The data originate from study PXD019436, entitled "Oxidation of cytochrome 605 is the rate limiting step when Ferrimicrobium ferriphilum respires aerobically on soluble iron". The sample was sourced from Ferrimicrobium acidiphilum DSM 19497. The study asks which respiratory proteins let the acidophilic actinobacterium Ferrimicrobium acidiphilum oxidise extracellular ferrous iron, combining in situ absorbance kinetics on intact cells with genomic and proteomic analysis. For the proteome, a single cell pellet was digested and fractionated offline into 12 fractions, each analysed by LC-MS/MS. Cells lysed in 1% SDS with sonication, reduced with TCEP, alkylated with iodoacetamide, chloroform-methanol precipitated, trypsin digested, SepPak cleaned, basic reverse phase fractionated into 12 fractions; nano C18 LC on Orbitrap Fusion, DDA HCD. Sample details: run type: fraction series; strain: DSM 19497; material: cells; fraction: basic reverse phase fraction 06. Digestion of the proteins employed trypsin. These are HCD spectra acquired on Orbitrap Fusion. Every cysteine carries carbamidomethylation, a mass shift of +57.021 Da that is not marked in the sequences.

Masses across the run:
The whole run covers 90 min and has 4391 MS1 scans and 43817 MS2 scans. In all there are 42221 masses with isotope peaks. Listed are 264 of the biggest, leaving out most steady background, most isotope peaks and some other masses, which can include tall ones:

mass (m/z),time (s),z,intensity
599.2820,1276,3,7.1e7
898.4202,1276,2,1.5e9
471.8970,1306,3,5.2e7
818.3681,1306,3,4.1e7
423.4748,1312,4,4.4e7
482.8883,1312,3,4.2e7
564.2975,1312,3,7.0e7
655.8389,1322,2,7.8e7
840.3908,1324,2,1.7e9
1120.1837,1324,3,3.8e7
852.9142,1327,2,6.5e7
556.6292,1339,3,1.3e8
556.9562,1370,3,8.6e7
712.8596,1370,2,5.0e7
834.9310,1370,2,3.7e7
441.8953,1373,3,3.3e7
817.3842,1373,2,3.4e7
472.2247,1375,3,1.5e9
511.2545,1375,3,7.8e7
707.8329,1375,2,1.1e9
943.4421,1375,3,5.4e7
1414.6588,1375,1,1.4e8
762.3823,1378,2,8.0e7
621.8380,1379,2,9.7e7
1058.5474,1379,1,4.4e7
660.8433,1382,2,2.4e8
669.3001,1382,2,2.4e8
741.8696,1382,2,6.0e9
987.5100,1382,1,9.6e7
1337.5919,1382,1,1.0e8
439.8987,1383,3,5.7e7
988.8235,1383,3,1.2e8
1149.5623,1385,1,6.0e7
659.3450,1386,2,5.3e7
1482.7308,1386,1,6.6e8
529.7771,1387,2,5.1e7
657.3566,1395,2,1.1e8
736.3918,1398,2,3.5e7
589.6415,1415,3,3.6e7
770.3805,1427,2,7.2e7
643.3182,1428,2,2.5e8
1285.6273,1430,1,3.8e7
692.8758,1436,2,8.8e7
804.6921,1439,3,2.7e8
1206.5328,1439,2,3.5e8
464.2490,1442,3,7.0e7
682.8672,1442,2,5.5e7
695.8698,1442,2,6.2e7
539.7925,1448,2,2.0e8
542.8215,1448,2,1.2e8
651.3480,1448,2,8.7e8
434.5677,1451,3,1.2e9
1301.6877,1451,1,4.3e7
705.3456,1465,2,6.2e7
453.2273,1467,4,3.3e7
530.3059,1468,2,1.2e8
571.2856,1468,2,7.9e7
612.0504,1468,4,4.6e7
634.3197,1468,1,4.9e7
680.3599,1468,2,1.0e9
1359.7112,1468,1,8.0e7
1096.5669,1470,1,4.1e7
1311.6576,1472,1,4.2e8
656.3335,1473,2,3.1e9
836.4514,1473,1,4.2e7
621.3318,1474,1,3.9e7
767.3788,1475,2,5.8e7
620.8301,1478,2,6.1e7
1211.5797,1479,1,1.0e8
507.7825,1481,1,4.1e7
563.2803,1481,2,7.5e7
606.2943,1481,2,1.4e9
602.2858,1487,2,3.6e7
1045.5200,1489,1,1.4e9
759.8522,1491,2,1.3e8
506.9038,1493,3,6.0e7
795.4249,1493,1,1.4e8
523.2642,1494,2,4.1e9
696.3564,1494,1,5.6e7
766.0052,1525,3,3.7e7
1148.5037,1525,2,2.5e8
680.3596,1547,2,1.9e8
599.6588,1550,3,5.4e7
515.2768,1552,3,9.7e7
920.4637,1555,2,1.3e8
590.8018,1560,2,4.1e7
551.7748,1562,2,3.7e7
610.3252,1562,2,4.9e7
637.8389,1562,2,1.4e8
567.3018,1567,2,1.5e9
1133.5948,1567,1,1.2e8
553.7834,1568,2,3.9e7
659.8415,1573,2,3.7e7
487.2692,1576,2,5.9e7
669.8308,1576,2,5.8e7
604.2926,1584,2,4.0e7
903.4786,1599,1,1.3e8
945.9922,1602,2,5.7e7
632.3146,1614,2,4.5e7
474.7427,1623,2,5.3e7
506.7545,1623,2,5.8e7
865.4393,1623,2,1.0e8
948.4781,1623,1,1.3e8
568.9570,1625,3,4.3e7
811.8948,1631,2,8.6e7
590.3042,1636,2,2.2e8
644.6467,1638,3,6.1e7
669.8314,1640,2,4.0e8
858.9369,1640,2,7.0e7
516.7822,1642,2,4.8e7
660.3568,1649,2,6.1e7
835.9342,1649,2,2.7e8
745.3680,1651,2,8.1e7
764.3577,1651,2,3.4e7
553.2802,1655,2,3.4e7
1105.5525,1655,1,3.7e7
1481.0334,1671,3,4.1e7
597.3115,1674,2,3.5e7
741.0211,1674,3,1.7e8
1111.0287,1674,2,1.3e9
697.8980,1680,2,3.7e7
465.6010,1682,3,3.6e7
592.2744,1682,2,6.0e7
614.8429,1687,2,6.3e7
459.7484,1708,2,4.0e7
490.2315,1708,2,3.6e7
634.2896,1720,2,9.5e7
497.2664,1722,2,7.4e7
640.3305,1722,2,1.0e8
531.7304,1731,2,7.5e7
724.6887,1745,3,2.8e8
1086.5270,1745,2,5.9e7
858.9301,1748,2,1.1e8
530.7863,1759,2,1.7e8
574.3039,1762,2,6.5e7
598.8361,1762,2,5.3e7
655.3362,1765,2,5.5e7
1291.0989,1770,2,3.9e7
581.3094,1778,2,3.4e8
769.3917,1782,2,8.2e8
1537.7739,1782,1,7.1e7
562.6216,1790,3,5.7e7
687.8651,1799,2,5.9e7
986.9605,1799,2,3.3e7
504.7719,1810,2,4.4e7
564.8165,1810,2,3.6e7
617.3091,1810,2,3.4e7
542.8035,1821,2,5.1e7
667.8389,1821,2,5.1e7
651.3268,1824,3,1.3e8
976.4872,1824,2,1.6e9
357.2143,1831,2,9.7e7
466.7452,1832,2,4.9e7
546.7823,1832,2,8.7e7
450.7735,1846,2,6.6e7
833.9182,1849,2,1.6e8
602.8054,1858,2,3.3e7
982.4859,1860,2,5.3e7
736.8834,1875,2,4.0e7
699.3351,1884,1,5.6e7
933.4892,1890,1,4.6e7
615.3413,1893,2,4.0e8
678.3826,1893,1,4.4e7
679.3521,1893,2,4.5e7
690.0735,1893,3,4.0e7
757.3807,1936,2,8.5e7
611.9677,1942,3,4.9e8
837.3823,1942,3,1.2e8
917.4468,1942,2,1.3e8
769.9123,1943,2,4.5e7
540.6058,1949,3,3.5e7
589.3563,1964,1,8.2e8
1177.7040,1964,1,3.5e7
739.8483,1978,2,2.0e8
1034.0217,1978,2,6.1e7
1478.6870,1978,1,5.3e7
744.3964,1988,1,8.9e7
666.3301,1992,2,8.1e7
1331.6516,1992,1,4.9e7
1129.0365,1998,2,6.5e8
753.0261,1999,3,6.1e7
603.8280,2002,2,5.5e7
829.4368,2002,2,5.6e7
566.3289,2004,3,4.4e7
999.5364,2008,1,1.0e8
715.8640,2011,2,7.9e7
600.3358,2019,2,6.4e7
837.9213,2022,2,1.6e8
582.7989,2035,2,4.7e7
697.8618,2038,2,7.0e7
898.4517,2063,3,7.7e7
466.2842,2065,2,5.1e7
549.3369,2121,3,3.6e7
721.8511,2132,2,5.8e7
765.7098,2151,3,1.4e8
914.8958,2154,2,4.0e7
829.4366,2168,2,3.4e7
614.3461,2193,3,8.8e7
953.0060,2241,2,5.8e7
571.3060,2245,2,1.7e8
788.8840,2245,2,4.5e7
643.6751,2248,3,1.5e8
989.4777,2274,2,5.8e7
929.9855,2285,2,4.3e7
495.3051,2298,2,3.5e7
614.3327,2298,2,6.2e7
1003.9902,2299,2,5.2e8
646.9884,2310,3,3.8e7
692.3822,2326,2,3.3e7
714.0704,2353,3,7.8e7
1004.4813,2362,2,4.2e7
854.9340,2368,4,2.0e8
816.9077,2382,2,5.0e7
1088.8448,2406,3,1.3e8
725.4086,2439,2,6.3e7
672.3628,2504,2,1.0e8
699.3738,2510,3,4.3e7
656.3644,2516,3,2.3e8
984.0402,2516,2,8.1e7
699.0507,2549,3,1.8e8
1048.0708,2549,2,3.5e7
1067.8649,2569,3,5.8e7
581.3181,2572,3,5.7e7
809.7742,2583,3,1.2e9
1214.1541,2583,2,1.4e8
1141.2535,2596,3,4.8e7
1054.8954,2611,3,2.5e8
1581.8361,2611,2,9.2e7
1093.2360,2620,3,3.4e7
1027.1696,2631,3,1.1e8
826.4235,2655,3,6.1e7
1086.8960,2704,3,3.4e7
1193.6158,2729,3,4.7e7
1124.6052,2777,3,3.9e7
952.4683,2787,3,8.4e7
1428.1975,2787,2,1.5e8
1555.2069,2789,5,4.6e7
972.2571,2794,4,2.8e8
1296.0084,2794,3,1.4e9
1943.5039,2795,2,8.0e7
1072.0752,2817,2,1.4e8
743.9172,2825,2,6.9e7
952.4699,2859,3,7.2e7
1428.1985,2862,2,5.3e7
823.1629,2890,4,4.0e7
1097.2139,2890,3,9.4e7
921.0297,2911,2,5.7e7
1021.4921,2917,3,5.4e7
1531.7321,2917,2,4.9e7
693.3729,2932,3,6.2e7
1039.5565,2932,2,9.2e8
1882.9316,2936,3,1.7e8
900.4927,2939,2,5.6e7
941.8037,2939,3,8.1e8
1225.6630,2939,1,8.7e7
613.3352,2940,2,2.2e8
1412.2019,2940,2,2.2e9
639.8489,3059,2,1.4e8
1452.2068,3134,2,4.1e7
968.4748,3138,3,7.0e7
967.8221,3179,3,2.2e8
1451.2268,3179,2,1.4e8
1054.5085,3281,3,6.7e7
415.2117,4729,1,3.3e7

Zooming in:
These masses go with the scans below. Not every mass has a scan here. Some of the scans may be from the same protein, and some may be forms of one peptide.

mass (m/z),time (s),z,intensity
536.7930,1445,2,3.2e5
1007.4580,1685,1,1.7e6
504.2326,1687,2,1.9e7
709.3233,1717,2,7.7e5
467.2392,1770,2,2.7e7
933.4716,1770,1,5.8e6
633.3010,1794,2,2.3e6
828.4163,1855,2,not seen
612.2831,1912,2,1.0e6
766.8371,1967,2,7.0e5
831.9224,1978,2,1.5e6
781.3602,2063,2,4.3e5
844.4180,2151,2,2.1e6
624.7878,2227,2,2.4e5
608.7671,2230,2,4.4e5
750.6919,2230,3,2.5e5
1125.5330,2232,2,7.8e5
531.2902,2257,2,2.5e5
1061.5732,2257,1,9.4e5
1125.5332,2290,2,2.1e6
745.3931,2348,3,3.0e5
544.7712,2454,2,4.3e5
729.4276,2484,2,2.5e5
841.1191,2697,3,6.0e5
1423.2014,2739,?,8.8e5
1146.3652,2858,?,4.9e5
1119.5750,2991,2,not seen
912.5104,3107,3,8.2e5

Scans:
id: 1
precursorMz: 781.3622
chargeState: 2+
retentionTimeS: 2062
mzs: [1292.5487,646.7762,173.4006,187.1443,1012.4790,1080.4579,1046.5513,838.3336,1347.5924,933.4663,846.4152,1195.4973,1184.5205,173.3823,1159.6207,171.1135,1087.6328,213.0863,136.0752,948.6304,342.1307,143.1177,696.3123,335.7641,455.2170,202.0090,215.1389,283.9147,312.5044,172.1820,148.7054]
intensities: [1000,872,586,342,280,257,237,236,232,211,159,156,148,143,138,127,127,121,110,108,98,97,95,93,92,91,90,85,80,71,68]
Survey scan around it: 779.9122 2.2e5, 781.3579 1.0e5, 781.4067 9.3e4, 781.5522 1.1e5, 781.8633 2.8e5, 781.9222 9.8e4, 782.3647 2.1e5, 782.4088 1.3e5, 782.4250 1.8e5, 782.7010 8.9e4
Leading candidate: TIYGDPDRFVDTY [75%]
Labelled peaks:
1012.4790,y8+
1184.5205,y10+ +GD
1347.5924,y11+ +Y
215.1389,b2+ +TI
187.1443,a2+
136.0752,Imm-Y

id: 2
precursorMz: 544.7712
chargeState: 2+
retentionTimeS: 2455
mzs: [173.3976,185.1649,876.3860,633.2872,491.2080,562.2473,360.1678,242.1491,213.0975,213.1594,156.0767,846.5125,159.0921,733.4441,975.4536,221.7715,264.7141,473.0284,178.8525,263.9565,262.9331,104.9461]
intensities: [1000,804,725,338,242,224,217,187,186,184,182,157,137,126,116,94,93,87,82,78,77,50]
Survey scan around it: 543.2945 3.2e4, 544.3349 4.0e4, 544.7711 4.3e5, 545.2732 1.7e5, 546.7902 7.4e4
Leading candidate: IVGWAAMFGH [99%]
Labelled peaks:
156.0767,y1+ +H
213.0975,y2+ +G
360.1678,y3+ +F
491.2080,y4+ +M
562.2473,y5+ +A
633.2872,y6+ +A
876.3860,y8+ +GW
975.4536,y9+ +V
213.1594,b2+ +IV
185.1649,a2+
159.0921,Imm-W

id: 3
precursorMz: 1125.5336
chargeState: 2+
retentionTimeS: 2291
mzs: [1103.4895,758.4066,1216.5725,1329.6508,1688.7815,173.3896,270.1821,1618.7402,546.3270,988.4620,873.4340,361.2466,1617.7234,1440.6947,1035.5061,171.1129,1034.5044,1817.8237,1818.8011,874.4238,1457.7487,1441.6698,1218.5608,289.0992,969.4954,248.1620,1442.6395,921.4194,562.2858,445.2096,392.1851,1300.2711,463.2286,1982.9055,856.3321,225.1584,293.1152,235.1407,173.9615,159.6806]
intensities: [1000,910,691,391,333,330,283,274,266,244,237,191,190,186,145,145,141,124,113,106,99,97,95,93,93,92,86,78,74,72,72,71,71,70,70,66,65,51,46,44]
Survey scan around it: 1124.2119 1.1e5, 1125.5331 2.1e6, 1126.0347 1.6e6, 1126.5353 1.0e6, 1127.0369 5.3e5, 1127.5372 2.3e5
Leading candidate: GLVYQ[Deamidated]ACQLIDDDPDGQLTK [99%]
Labelled peaks:
248.1620,y2+ +TK
361.2466,y3+ +L
546.3270,y5+ +GQ
758.4066,y7+ +PD
873.4340,y8+ +D
988.4620,y9+ +D
1103.4895,y10+ +D
1216.5725,y11+ +I
1329.6508,y12+ +L
1688.7815,y15+ +ACQ
1817.8237,y16+ +Q[Deamidated]
171.1129,b2+ +GL
270.1821,b3+ +V
562.2858,b5+ +YQ[Deamidated]
921.4194,b8+ +ACQ
1034.5044,b9+ +L
1440.6947,y13-NH3+
289.0992,int(CQ)
293.1152,int(YQ[Deamidated])
392.1851,int(VYQ[Deamidated])
1035.5061,b9+ isotope

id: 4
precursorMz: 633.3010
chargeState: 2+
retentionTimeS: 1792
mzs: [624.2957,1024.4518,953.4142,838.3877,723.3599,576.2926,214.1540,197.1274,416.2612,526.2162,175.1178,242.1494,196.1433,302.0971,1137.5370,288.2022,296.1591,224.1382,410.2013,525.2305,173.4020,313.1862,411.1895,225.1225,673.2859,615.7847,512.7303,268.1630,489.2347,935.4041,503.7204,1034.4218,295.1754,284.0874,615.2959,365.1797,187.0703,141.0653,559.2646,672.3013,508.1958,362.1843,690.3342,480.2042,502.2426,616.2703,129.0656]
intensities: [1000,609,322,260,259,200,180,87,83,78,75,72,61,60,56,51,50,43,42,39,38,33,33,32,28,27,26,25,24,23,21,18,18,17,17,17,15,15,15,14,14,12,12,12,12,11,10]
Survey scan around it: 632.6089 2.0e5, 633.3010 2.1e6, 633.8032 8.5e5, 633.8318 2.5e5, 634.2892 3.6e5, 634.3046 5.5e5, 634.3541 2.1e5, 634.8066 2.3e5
Leading candidate: QLADDFCQIR [99%]
Labelled peaks:
175.1178,y1+ +R
288.2022,y2+ +I
416.2612,y3+ +Q
576.2926,y4+ +C
723.3599,y5+ +F
362.1843,y5++
838.3877,y6+ +D
953.4142,y7+ +D
1024.4518,y8+ +A
512.7303,y8++
1137.5370,y9+ +L
242.1494,b2+ +QL
313.1862,b3+ +A
559.2646,y4-NH3+
935.4041,y7-H2O+
503.7204,y8-H2O++
224.1382,b2-H2O+
225.1225,b2-NH3+
295.1754,b3-H2O+
296.1591,b3-NH3+
410.2013,b4-H2O+
411.1895,b4-NH3+
525.2305,b5-H2O+
526.2162,b5-NH3+
672.3013,b6-H2O+
673.2859,b6-NH3+
214.1540,a2+
624.2957,parent-H2O++
187.0703,int(AD)
302.0971,int(ADD)

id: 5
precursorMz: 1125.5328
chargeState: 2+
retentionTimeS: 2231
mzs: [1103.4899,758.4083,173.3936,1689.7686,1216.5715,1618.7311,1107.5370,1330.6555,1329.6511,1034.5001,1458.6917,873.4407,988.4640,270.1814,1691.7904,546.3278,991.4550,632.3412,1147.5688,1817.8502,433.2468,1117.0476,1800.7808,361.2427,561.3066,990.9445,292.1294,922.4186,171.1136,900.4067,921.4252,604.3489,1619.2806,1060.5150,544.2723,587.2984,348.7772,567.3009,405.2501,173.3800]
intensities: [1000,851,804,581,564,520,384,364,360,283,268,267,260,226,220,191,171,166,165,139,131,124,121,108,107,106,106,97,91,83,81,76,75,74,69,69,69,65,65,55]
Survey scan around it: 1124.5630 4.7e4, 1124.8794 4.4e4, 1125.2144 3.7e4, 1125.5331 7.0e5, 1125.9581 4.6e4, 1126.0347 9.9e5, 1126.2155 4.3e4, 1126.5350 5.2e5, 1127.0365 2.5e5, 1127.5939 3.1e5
The same precursor as scan 3. A modification may sit on another residue here, which would move the fragments between the two sites. Shared peaks include scan 3's y5+, y7+, y8+, y9+, y10+, y11+, y12+ and y16+.
Leading candidate: GLVYQACQ[Deamidated]LIDDDPDGQLTK [99%]
Labelled peaks:
361.2427,y3+ +LTK
546.3278,y5+ +GQ
758.4083,y7+ +PD
873.4407,y8+ +D
988.4640,y9+ +D
1103.4899,y10+ +D
1216.5715,y11+ +I
1329.6511,y12+ +L
1458.6917,y13+ +Q[Deamidated]
1618.7311,y14+ +C
1689.7686,y15+ +A
1817.8502,y16+ +Q
990.9445,y17++ +Y
171.1136,b2+ +GL
270.1814,b3+ +V
433.2468,b4+ +Y
561.3066,b5+ +Q
632.3412,b6+ +A
921.4252,b8+ +CQ[Deamidated]
1034.5001,b9+ +L
1147.5688,b10+ +I
1800.7808,y16-NH3+
900.4067,y16-H2O++
544.2723,b5-NH3+
405.2501,a4+
604.3489,a6+
292.1294,int(YQ)
991.4550,y17++ isotope
1330.6555,y12+ isotope

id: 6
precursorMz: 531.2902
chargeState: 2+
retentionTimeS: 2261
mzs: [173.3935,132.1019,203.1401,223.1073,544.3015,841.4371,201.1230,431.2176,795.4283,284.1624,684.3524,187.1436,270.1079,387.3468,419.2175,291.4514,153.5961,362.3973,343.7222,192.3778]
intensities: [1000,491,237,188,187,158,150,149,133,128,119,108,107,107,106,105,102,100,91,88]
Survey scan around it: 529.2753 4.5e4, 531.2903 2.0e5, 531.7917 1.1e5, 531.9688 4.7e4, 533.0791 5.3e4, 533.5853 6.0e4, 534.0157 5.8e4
Leading candidate: ISTLEVESAL [99%]
Labelled peaks:
132.1019,y1+ +L
203.1401,y2+ +A
419.2175,y4+ +ES
201.1230,b2+ +IS
544.3015,b5+ +TLE
284.1624,b3-H2O+
841.4371,b8-H2O+
431.2176,int(STLE)

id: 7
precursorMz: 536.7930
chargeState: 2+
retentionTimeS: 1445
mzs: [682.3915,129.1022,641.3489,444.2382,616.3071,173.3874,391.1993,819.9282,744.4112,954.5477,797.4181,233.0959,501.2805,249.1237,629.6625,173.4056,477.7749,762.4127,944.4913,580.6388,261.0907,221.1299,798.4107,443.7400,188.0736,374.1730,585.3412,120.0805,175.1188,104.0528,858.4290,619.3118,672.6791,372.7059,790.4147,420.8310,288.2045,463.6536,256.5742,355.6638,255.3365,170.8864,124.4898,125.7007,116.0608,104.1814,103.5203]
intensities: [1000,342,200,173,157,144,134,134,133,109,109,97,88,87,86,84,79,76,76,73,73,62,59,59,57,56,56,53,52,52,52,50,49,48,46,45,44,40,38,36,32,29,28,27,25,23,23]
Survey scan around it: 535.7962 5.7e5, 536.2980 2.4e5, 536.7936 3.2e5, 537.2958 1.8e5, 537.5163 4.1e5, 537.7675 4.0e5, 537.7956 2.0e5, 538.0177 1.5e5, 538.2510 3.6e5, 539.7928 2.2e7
Leading candidate: KFDPPAQ[Deamidated]LR [95%]
Labelled peaks:
175.1188,y1+ +R
288.2045,y2+ +L
585.3412,y5+ +PAQ[Deamidated]
682.3915,y6+ +P
797.4181,y7+ +D
944.4913,y8+ +F
391.1993,b3+ +KFD
374.1730,b3-NH3+
120.0805,Imm-F

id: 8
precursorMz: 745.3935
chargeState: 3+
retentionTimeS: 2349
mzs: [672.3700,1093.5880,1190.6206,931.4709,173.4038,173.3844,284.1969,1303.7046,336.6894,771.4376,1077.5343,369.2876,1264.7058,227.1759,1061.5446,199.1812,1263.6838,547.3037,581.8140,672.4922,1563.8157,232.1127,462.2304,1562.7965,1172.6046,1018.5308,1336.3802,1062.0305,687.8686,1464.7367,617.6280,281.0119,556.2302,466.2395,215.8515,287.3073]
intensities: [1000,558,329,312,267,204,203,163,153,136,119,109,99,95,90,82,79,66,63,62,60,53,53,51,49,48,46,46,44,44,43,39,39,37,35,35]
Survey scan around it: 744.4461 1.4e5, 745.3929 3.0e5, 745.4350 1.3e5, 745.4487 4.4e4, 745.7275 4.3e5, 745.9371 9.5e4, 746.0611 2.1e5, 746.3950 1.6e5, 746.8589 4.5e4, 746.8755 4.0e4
Leading candidate: ISFYIAHTSGLICVPLTGER [90%]
Labelled peaks:
462.2304,y4+
672.3700,y6+ +PL
336.6894,y6++
771.4376,y7+ +V
931.4709,y8+ +C
466.2395,y8++
1077.5343,b10+
1190.6206,b11+ +L
1303.7046,b12+ +I
1562.7965,b14+ +CV
1172.6046,b11-H2O+
199.1812,int(LI-CO)
227.1759,int(LI)
284.1969,int(GLI)

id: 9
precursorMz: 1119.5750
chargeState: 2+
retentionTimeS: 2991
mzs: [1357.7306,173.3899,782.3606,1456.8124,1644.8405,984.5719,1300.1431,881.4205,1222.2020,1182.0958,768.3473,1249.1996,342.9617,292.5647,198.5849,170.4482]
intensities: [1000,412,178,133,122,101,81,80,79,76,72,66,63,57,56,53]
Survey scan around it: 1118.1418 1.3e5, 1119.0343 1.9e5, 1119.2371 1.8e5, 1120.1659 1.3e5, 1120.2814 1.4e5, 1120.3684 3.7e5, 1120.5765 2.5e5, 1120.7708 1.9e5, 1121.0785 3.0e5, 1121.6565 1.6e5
Leading candidate: VAIYM[Oxidation]GMVPEFPIALLACAR [55%]
Labelled peaks:
984.5719,y9+
1357.7306,y12+ +PEF
1456.8124,y13+ +V
1644.8405,y15+ +GM
782.3606,b7+
881.4205,b8+ +V

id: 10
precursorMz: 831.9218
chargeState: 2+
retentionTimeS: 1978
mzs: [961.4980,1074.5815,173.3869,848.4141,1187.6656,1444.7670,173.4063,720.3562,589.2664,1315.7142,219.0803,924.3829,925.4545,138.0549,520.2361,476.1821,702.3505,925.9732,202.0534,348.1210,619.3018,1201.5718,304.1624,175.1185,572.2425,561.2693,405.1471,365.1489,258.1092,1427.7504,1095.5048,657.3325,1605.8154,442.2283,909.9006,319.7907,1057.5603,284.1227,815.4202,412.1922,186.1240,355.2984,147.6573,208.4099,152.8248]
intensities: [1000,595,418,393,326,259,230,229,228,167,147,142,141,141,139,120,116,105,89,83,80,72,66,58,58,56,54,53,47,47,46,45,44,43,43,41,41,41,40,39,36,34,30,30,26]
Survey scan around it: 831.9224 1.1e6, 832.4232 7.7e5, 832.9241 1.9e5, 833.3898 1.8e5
Leading candidate: AM[Oxidation]EQLILQTVSEER [99%]
Labelled peaks:
175.1185,y1+ +R
304.1624,y2+ +E
520.2361,y4+ +SE
619.3018,y5+ +V
720.3562,y6+ +T
848.4141,y7+ +Q
961.4980,y8+ +L
1074.5815,y9+ +I
1187.6656,y10+ +L
1315.7142,y11+ +Q
1444.7670,y12+ +E
219.0803,b2+ +AM[Oxidation]
348.1210,b3+ +E
476.1821,b4+ +Q
589.2664,b5+ +L
702.3505,b6+ +I
1057.5603,y9-NH3+
1427.7504,y12-NH3+
284.1227,b3-CH4SO+
572.2425,b5-NH3+
561.2693,a5+
258.1092,int(EQ)
405.1471,int(M[Oxidation]EQ)

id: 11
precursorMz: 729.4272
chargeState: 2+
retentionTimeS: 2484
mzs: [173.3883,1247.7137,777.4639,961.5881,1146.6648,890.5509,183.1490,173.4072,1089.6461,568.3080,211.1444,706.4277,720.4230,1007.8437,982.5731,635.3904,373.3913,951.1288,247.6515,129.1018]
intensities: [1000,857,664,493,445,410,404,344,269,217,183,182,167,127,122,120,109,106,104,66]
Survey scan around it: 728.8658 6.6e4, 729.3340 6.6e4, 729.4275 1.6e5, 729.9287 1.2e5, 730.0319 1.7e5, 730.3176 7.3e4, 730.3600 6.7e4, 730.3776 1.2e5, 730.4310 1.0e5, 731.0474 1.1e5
Leading candidate: PITGQAIAAFVTLR [99%]
Labelled peaks:
635.3904,y5+
706.4277,y6+ +A
777.4639,y7+ +A
890.5509,y8+ +I
961.5881,y9+ +A
1089.6461,y10+ +Q
1146.6648,y11+ +G
1247.7137,y12+ +T
211.1444,b2+ +PI
568.3080,b6+
183.1490,a2+
720.4230,parent-H2O++

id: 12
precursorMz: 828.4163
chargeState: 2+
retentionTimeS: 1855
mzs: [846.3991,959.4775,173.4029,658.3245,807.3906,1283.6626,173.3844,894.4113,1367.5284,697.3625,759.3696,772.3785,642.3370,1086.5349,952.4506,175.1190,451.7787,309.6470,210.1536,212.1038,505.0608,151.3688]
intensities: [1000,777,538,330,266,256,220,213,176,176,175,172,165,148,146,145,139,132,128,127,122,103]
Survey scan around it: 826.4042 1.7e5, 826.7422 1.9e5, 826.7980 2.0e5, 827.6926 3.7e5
Leading candidate: SDLGPNLISTPQ[Deamidated]GAER [80%]
Labelled peaks:
175.1190,y1+ +R
658.3245,y6+
759.3696,y7+ +T
846.3991,y8+ +S
959.4775,y9+ +I
1283.6626,y12+ +PNL
642.3370,y12++
697.3625,b7+
212.1038,int(PN)

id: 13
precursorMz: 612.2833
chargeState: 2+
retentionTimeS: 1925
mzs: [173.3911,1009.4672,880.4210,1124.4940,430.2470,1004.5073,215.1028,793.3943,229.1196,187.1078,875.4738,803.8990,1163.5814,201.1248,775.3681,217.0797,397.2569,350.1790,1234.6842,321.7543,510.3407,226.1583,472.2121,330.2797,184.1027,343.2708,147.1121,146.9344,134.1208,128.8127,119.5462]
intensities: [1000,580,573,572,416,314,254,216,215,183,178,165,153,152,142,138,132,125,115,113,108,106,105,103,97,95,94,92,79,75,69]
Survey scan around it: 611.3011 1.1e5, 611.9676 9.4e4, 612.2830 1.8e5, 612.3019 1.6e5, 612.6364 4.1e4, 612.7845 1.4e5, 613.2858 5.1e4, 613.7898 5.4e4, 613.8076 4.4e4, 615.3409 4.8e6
Leading candidate: VDESESFPWK [99%]
Labelled peaks:
147.1121,y1+ +K
430.2470,y3+ +PW
793.3943,y6+ +ESF
880.4210,y7+ +S
1009.4672,y8+ +E
1124.4940,y9+ +D
215.1028,b2+ +VD
775.3681,y6-H2O+
187.1078,a2+

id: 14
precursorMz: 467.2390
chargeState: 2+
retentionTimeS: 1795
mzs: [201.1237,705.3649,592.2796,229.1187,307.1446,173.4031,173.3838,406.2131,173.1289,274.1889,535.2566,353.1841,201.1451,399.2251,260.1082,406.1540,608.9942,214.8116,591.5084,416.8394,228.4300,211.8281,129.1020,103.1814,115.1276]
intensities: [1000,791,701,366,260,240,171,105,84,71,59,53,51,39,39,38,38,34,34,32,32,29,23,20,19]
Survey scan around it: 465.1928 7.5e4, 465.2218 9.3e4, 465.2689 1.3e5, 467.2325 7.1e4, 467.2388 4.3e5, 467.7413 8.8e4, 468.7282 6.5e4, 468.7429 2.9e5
Leading candidate: DLLGEVCK [99%]
Labelled peaks:
307.1446,y2+ +CK
406.2131,y3+ +V
535.2566,y4+ +E
592.2796,y5+ +G
705.3649,y6+ +L
353.1841,y6++
229.1187,b2+ +DL
399.2251,b4+ +LG
129.1020,y1-H2O+
201.1237,a2+
260.1082,int(VC)

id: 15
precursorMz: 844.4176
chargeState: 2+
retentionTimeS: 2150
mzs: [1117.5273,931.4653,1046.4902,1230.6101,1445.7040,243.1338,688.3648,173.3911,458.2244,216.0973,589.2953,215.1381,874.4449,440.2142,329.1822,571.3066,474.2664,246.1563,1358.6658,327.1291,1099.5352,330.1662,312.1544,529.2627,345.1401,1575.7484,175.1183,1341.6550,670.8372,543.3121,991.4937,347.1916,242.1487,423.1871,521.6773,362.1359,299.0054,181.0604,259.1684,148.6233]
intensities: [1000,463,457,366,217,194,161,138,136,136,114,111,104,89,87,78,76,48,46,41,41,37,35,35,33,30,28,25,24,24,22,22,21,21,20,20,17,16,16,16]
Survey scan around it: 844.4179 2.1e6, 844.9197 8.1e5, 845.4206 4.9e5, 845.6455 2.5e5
Leading candidate: IESQIADGWVDEVAR [99%]
Labelled peaks:
175.1183,y1+ +R
246.1563,y2+ +A
474.2664,y4+ +EV
589.2953,y5+ +D
688.3648,y6+ +V
874.4449,y7+ +W
931.4653,y8+ +G
1046.4902,y9+ +D
1117.5273,y10+ +A
1230.6101,y11+ +I
1358.6658,y12+ +Q
1445.7040,y13+ +S
243.1338,b2+ +IE
330.1662,b3+ +S
458.2244,b4+ +Q
571.3066,b5+ +I
1099.5352,b10+
1341.6550,y12-NH3+
670.8372,y12-H2O++
312.1544,b3-H2O+
440.2142,b4-H2O+
215.1381,a2+
543.3121,a5+
216.0973,int(SQ)
242.1487,int(QI)
327.1291,int(ESQ-H2O)
329.1822,int(SQI)
345.1401,int(ESQ)

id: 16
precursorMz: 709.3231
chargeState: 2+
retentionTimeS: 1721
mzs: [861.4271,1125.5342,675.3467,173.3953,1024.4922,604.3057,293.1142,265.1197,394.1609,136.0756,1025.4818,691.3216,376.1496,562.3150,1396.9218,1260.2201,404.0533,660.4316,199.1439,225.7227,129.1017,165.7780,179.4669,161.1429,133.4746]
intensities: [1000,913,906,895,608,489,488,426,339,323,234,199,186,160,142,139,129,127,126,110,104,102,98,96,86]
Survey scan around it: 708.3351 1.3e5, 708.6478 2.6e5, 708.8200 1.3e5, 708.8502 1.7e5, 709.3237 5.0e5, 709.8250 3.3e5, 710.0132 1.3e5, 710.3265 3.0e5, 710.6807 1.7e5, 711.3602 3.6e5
Leading candidate: YETYWATQAER [99%]
Labelled peaks:
604.3057,y5+
675.3467,y6+ +A
861.4271,y7+ +W
1024.4922,y8+ +Y
1125.5342,y9+ +T
293.1142,b2+ +YE
394.1609,b3+ +T
376.1496,b3-H2O+
265.1197,a2+
136.0756,Imm-Y

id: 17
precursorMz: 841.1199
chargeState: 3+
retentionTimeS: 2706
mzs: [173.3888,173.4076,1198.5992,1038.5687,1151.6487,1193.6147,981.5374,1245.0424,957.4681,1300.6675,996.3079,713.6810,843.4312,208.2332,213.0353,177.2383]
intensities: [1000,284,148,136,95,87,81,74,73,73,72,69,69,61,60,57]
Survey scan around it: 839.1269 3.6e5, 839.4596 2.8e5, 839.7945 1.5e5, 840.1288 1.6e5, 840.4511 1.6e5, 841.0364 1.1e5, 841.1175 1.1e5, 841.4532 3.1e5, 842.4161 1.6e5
Leading candidate: SRPTIGAQAVGIATGAIDYAANYIK [60%]
Labelled peaks:
957.4681,y8+
1198.5992,y11+ +GAI
981.5374,b10+
1038.5687,b11+ +G
1151.6487,b12+ +I

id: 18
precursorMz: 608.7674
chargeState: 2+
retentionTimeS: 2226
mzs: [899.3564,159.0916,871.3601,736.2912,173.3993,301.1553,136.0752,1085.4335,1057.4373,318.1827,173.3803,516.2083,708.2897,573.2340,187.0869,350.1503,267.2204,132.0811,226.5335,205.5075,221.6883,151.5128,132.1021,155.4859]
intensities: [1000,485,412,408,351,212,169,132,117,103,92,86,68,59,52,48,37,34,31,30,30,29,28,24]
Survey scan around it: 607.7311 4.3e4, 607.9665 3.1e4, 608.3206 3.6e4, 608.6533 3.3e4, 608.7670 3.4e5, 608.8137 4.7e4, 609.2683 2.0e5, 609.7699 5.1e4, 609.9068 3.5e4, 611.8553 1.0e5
Leading candidate: RDEDGYYWL [99%]
Labelled peaks:
132.1021,y1+ +L
318.1827,y2+ +W
516.2083,b4+
573.2340,b5+ +G
736.2912,b6+ +Y
899.3564,b7+ +Y
1085.4335,b8+ +W
871.3601,a7+
1057.4373,a8+
350.1503,int(YW)
136.0752,Imm-Y
159.0916,Imm-W

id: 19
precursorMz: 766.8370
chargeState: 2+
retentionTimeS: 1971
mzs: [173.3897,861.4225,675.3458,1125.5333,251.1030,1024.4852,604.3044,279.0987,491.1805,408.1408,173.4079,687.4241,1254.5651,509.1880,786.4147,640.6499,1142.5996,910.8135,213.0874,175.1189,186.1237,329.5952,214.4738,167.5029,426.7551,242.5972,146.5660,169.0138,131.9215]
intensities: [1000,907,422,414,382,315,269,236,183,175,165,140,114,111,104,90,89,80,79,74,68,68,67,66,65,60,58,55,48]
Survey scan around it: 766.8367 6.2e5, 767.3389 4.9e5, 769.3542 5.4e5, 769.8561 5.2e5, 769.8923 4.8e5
Relative to scan 16, this peptide measures about 115.03 Da heavier. Recurring here: that scan's y5+, y6+, y7+, y8+ and y9+. Moved by the same mass: scan 16's b2+ to 408.1408 (b3+ here), b3+ to 509.1880 (b4+ here).
Leading candidate: DYETYWATQAER [99%]
Labelled peaks:
175.1189,y1+ +R
604.3044,y5+
675.3458,y6+ +A
861.4225,y7+ +W
1024.4852,y8+ +Y
1125.5333,y9+ +T
1254.5651,y10+ +E
279.0987,b2+ +DY
408.1408,b3+ +E
509.1880,b4+ +T
491.1805,b4-H2O+
251.1030,a2+

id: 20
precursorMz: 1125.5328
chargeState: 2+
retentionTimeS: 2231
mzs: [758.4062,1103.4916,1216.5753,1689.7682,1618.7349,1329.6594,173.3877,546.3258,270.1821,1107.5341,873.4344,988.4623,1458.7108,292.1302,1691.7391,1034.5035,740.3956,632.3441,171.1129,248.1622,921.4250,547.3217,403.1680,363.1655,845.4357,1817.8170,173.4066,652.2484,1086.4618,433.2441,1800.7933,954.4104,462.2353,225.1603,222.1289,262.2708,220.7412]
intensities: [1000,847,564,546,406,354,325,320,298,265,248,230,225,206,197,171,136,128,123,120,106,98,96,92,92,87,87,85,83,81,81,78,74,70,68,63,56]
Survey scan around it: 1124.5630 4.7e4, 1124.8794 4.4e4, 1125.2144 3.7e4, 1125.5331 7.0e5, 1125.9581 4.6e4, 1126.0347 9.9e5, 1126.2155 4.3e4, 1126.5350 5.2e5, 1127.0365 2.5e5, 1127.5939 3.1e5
Same precursor as scan 5 and at about the same time. Shared peaks include that scan's y9+, y10+, y11+, y12+, y13+, y14+, y15+ and y16+.
Leading candidate: GLVYQACQ[Deamidated]LIDDDPDGQLTK [99%]
Labelled peaks:
248.1622,y2+ +TK
546.3258,y5+ +GQL
758.4062,y7+ +PD
873.4344,y8+ +D
988.4623,y9+ +D
1103.4916,y10+ +D
1216.5753,y11+ +I
1329.6594,y12+ +L
1458.7108,y13+ +Q[Deamidated]
1618.7349,y14+ +C
1689.7682,y15+ +A
1817.8170,y16+ +Q
171.1129,b2+ +GL
270.1821,b3+ +V
433.2441,b4+ +Y
632.3441,b6+ +QA
921.4250,b8+ +CQ[Deamidated]
1034.5035,b9+ +L
740.3956,y7-H2O+
1086.4618,y10-NH3+
1800.7933,y16-NH3+
292.1302,int(YQ)
363.1655,int(YQA)
403.1680,int(CQ[Deamidated]L)
462.2353,int(VYQA)

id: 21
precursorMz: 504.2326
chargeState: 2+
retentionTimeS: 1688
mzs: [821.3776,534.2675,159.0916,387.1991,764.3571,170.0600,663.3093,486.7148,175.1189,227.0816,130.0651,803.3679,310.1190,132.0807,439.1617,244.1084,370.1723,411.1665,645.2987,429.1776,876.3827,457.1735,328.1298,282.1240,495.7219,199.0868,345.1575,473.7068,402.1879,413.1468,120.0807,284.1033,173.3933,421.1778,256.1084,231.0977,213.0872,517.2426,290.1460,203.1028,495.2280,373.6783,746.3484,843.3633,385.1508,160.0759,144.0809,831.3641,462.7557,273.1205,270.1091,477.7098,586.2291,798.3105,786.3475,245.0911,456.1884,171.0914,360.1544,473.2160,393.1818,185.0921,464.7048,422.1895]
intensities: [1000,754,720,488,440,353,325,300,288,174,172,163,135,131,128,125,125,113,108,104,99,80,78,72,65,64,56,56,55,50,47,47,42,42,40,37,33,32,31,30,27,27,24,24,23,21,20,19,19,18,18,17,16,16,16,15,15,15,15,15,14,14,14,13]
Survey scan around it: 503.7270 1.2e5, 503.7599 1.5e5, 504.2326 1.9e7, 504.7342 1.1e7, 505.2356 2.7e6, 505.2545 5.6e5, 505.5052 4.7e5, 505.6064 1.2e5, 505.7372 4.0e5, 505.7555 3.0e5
Leading candidate: WGTEFPDR [99%]
Labelled peaks:
175.1189,y1+ +R
290.1460,y2+ +D
387.1991,y3+ +P
534.2675,y4+ +F
663.3093,y5+ +E
764.3571,y6+ +T
821.3776,y7+ +G
244.1084,b2+ +WG
345.1575,b3+ +T
273.1205,y2-NH3+
370.1723,y3-NH3+
517.2426,y4-NH3+
645.2987,y5-H2O+
746.3484,y6-H2O+
373.6783,y6-H2O++
803.3679,y7-H2O+
402.1879,y7-H2O++
456.1884,b4-H2O+
495.2280,parent-H2O++
495.7219,parent-NH3++
185.0921,int(PD-CO)
203.1028,int(TE-CO)
213.0872,int(PD)
231.0977,int(TE)
360.1544,int(FPD)
120.0807,Imm-F
159.0916,Imm-W

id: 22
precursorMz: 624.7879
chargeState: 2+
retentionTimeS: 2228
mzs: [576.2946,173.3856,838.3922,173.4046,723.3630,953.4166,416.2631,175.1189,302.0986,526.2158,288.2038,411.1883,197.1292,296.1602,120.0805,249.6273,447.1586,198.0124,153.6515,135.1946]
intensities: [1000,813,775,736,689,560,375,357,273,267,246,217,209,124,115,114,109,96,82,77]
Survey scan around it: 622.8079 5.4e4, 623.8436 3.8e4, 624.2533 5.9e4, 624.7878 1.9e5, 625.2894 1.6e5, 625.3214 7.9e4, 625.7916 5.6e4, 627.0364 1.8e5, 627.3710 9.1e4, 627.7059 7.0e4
Against scan 4, this peptide measures about 17.03 Da lighter. Recurring here: that scan's y1+, y2+, y3+, y4+, y5+, y6+ and y7+. Moved by the same mass: scan 4's b3+ to 296.1602.
Leading candidate: [Gln->pyro-Glu]-QLADDFCQIR [99%]
Labelled peaks:
175.1189,y1+ +R
288.2038,y2+ +I
416.2631,y3+ +Q
576.2946,y4+ +C
723.3630,y5+ +F
838.3922,y6+ +D
953.4166,y7+ +D
296.1602,b3+ +[Gln->pyro-Glu]-QLA
411.1883,b4+ +D
526.2158,b5+ +D
197.1292,a2+
302.0986,int(ADD)
120.0805,Imm-F

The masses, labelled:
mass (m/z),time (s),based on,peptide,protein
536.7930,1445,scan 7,KFDPPAQ[Deamidated]LR,acsA2
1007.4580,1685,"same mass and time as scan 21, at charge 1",WGTEFPDR,acsA2
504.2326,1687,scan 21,WGTEFPDR,acsA2
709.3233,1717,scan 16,YETYWATQAER,acsA2
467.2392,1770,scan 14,DLLGEVCK,acsA2
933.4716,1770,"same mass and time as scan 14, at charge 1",DLLGEVCK,acsA2
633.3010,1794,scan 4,QLADDFCQIR,trpE
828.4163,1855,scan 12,SDLGPNLISTPQ[Deamidated]GAER (uncertain),"trpE, if the peptide is right"
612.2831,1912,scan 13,VDESESFPWK,acdA3
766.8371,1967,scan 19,DYETYWATQAER,acsA2
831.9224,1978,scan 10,AM[Oxidation]EQLILQTVSEER,apc4
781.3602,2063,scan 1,TIYGDPDRFVDTY (uncertain),"acsA2, if the peptide is right"
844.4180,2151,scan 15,IESQIADGWVDEVAR,miaA
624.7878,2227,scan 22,[Gln->pyro-Glu]-QLADDFCQIR,trpE
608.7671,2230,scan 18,RDEDGYYWL,acsA2
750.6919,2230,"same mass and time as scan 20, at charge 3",GLVYQACQ[Deamidated]LIDDDPDGQLTK,acdA3
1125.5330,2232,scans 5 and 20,GLVYQACQ[Deamidated]LIDDDPDGQLTK,acdA3
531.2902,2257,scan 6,ISTLEVESAL,acsA2
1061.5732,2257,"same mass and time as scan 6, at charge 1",ISTLEVESAL,acsA2
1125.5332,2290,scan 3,GLVYQ[Deamidated]ACQLIDDDPDGQLTK,acdA3
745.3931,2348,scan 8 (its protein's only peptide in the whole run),ISFYIAHTSGLICVPLTGER,ribBA (rests on one peptide)
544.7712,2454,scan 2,IVGWAAMFGH,apc4
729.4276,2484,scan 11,PITGQAIAAFVTLR,acsA2
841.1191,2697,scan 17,SRPTIGAQAVGIATGAIDYAANYIK (uncertain),"acdA3, if the peptide is right"
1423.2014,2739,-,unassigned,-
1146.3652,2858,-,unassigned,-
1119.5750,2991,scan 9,VAIYM[Oxidation]GMVPEFPIALLACAR (uncertain),"acsA2, if the peptide is right"
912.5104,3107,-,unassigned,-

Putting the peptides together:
- Scans 2 and 10: 2 peptides of Acetophenone carboxylase delta subunit (apc4, A0A0D8FXP2). These scans cover residues 122-131 and 230-243 of its 619 residues.
- Scans 3, 5, 13 and 20: 2 peptides of Acyl-CoA dehydrogenase (acdA3, A0A0D8FWK1). These scans cover residues 52-61 and 316-335 of its 402 residues. Scan 17 may belong here too.
- Scans 6, 7, 11, 14, 16, 18, 19 and 21: 8 peptides of Acetate--CoA ligase (acsA2, A0A0D8FRT3). These scans cover residues 17-25, 41-52, 115-122, 368-375, 511-519, 534-543 and 560-573 of its 659 residues. Scans 1 and 9 may belong here too.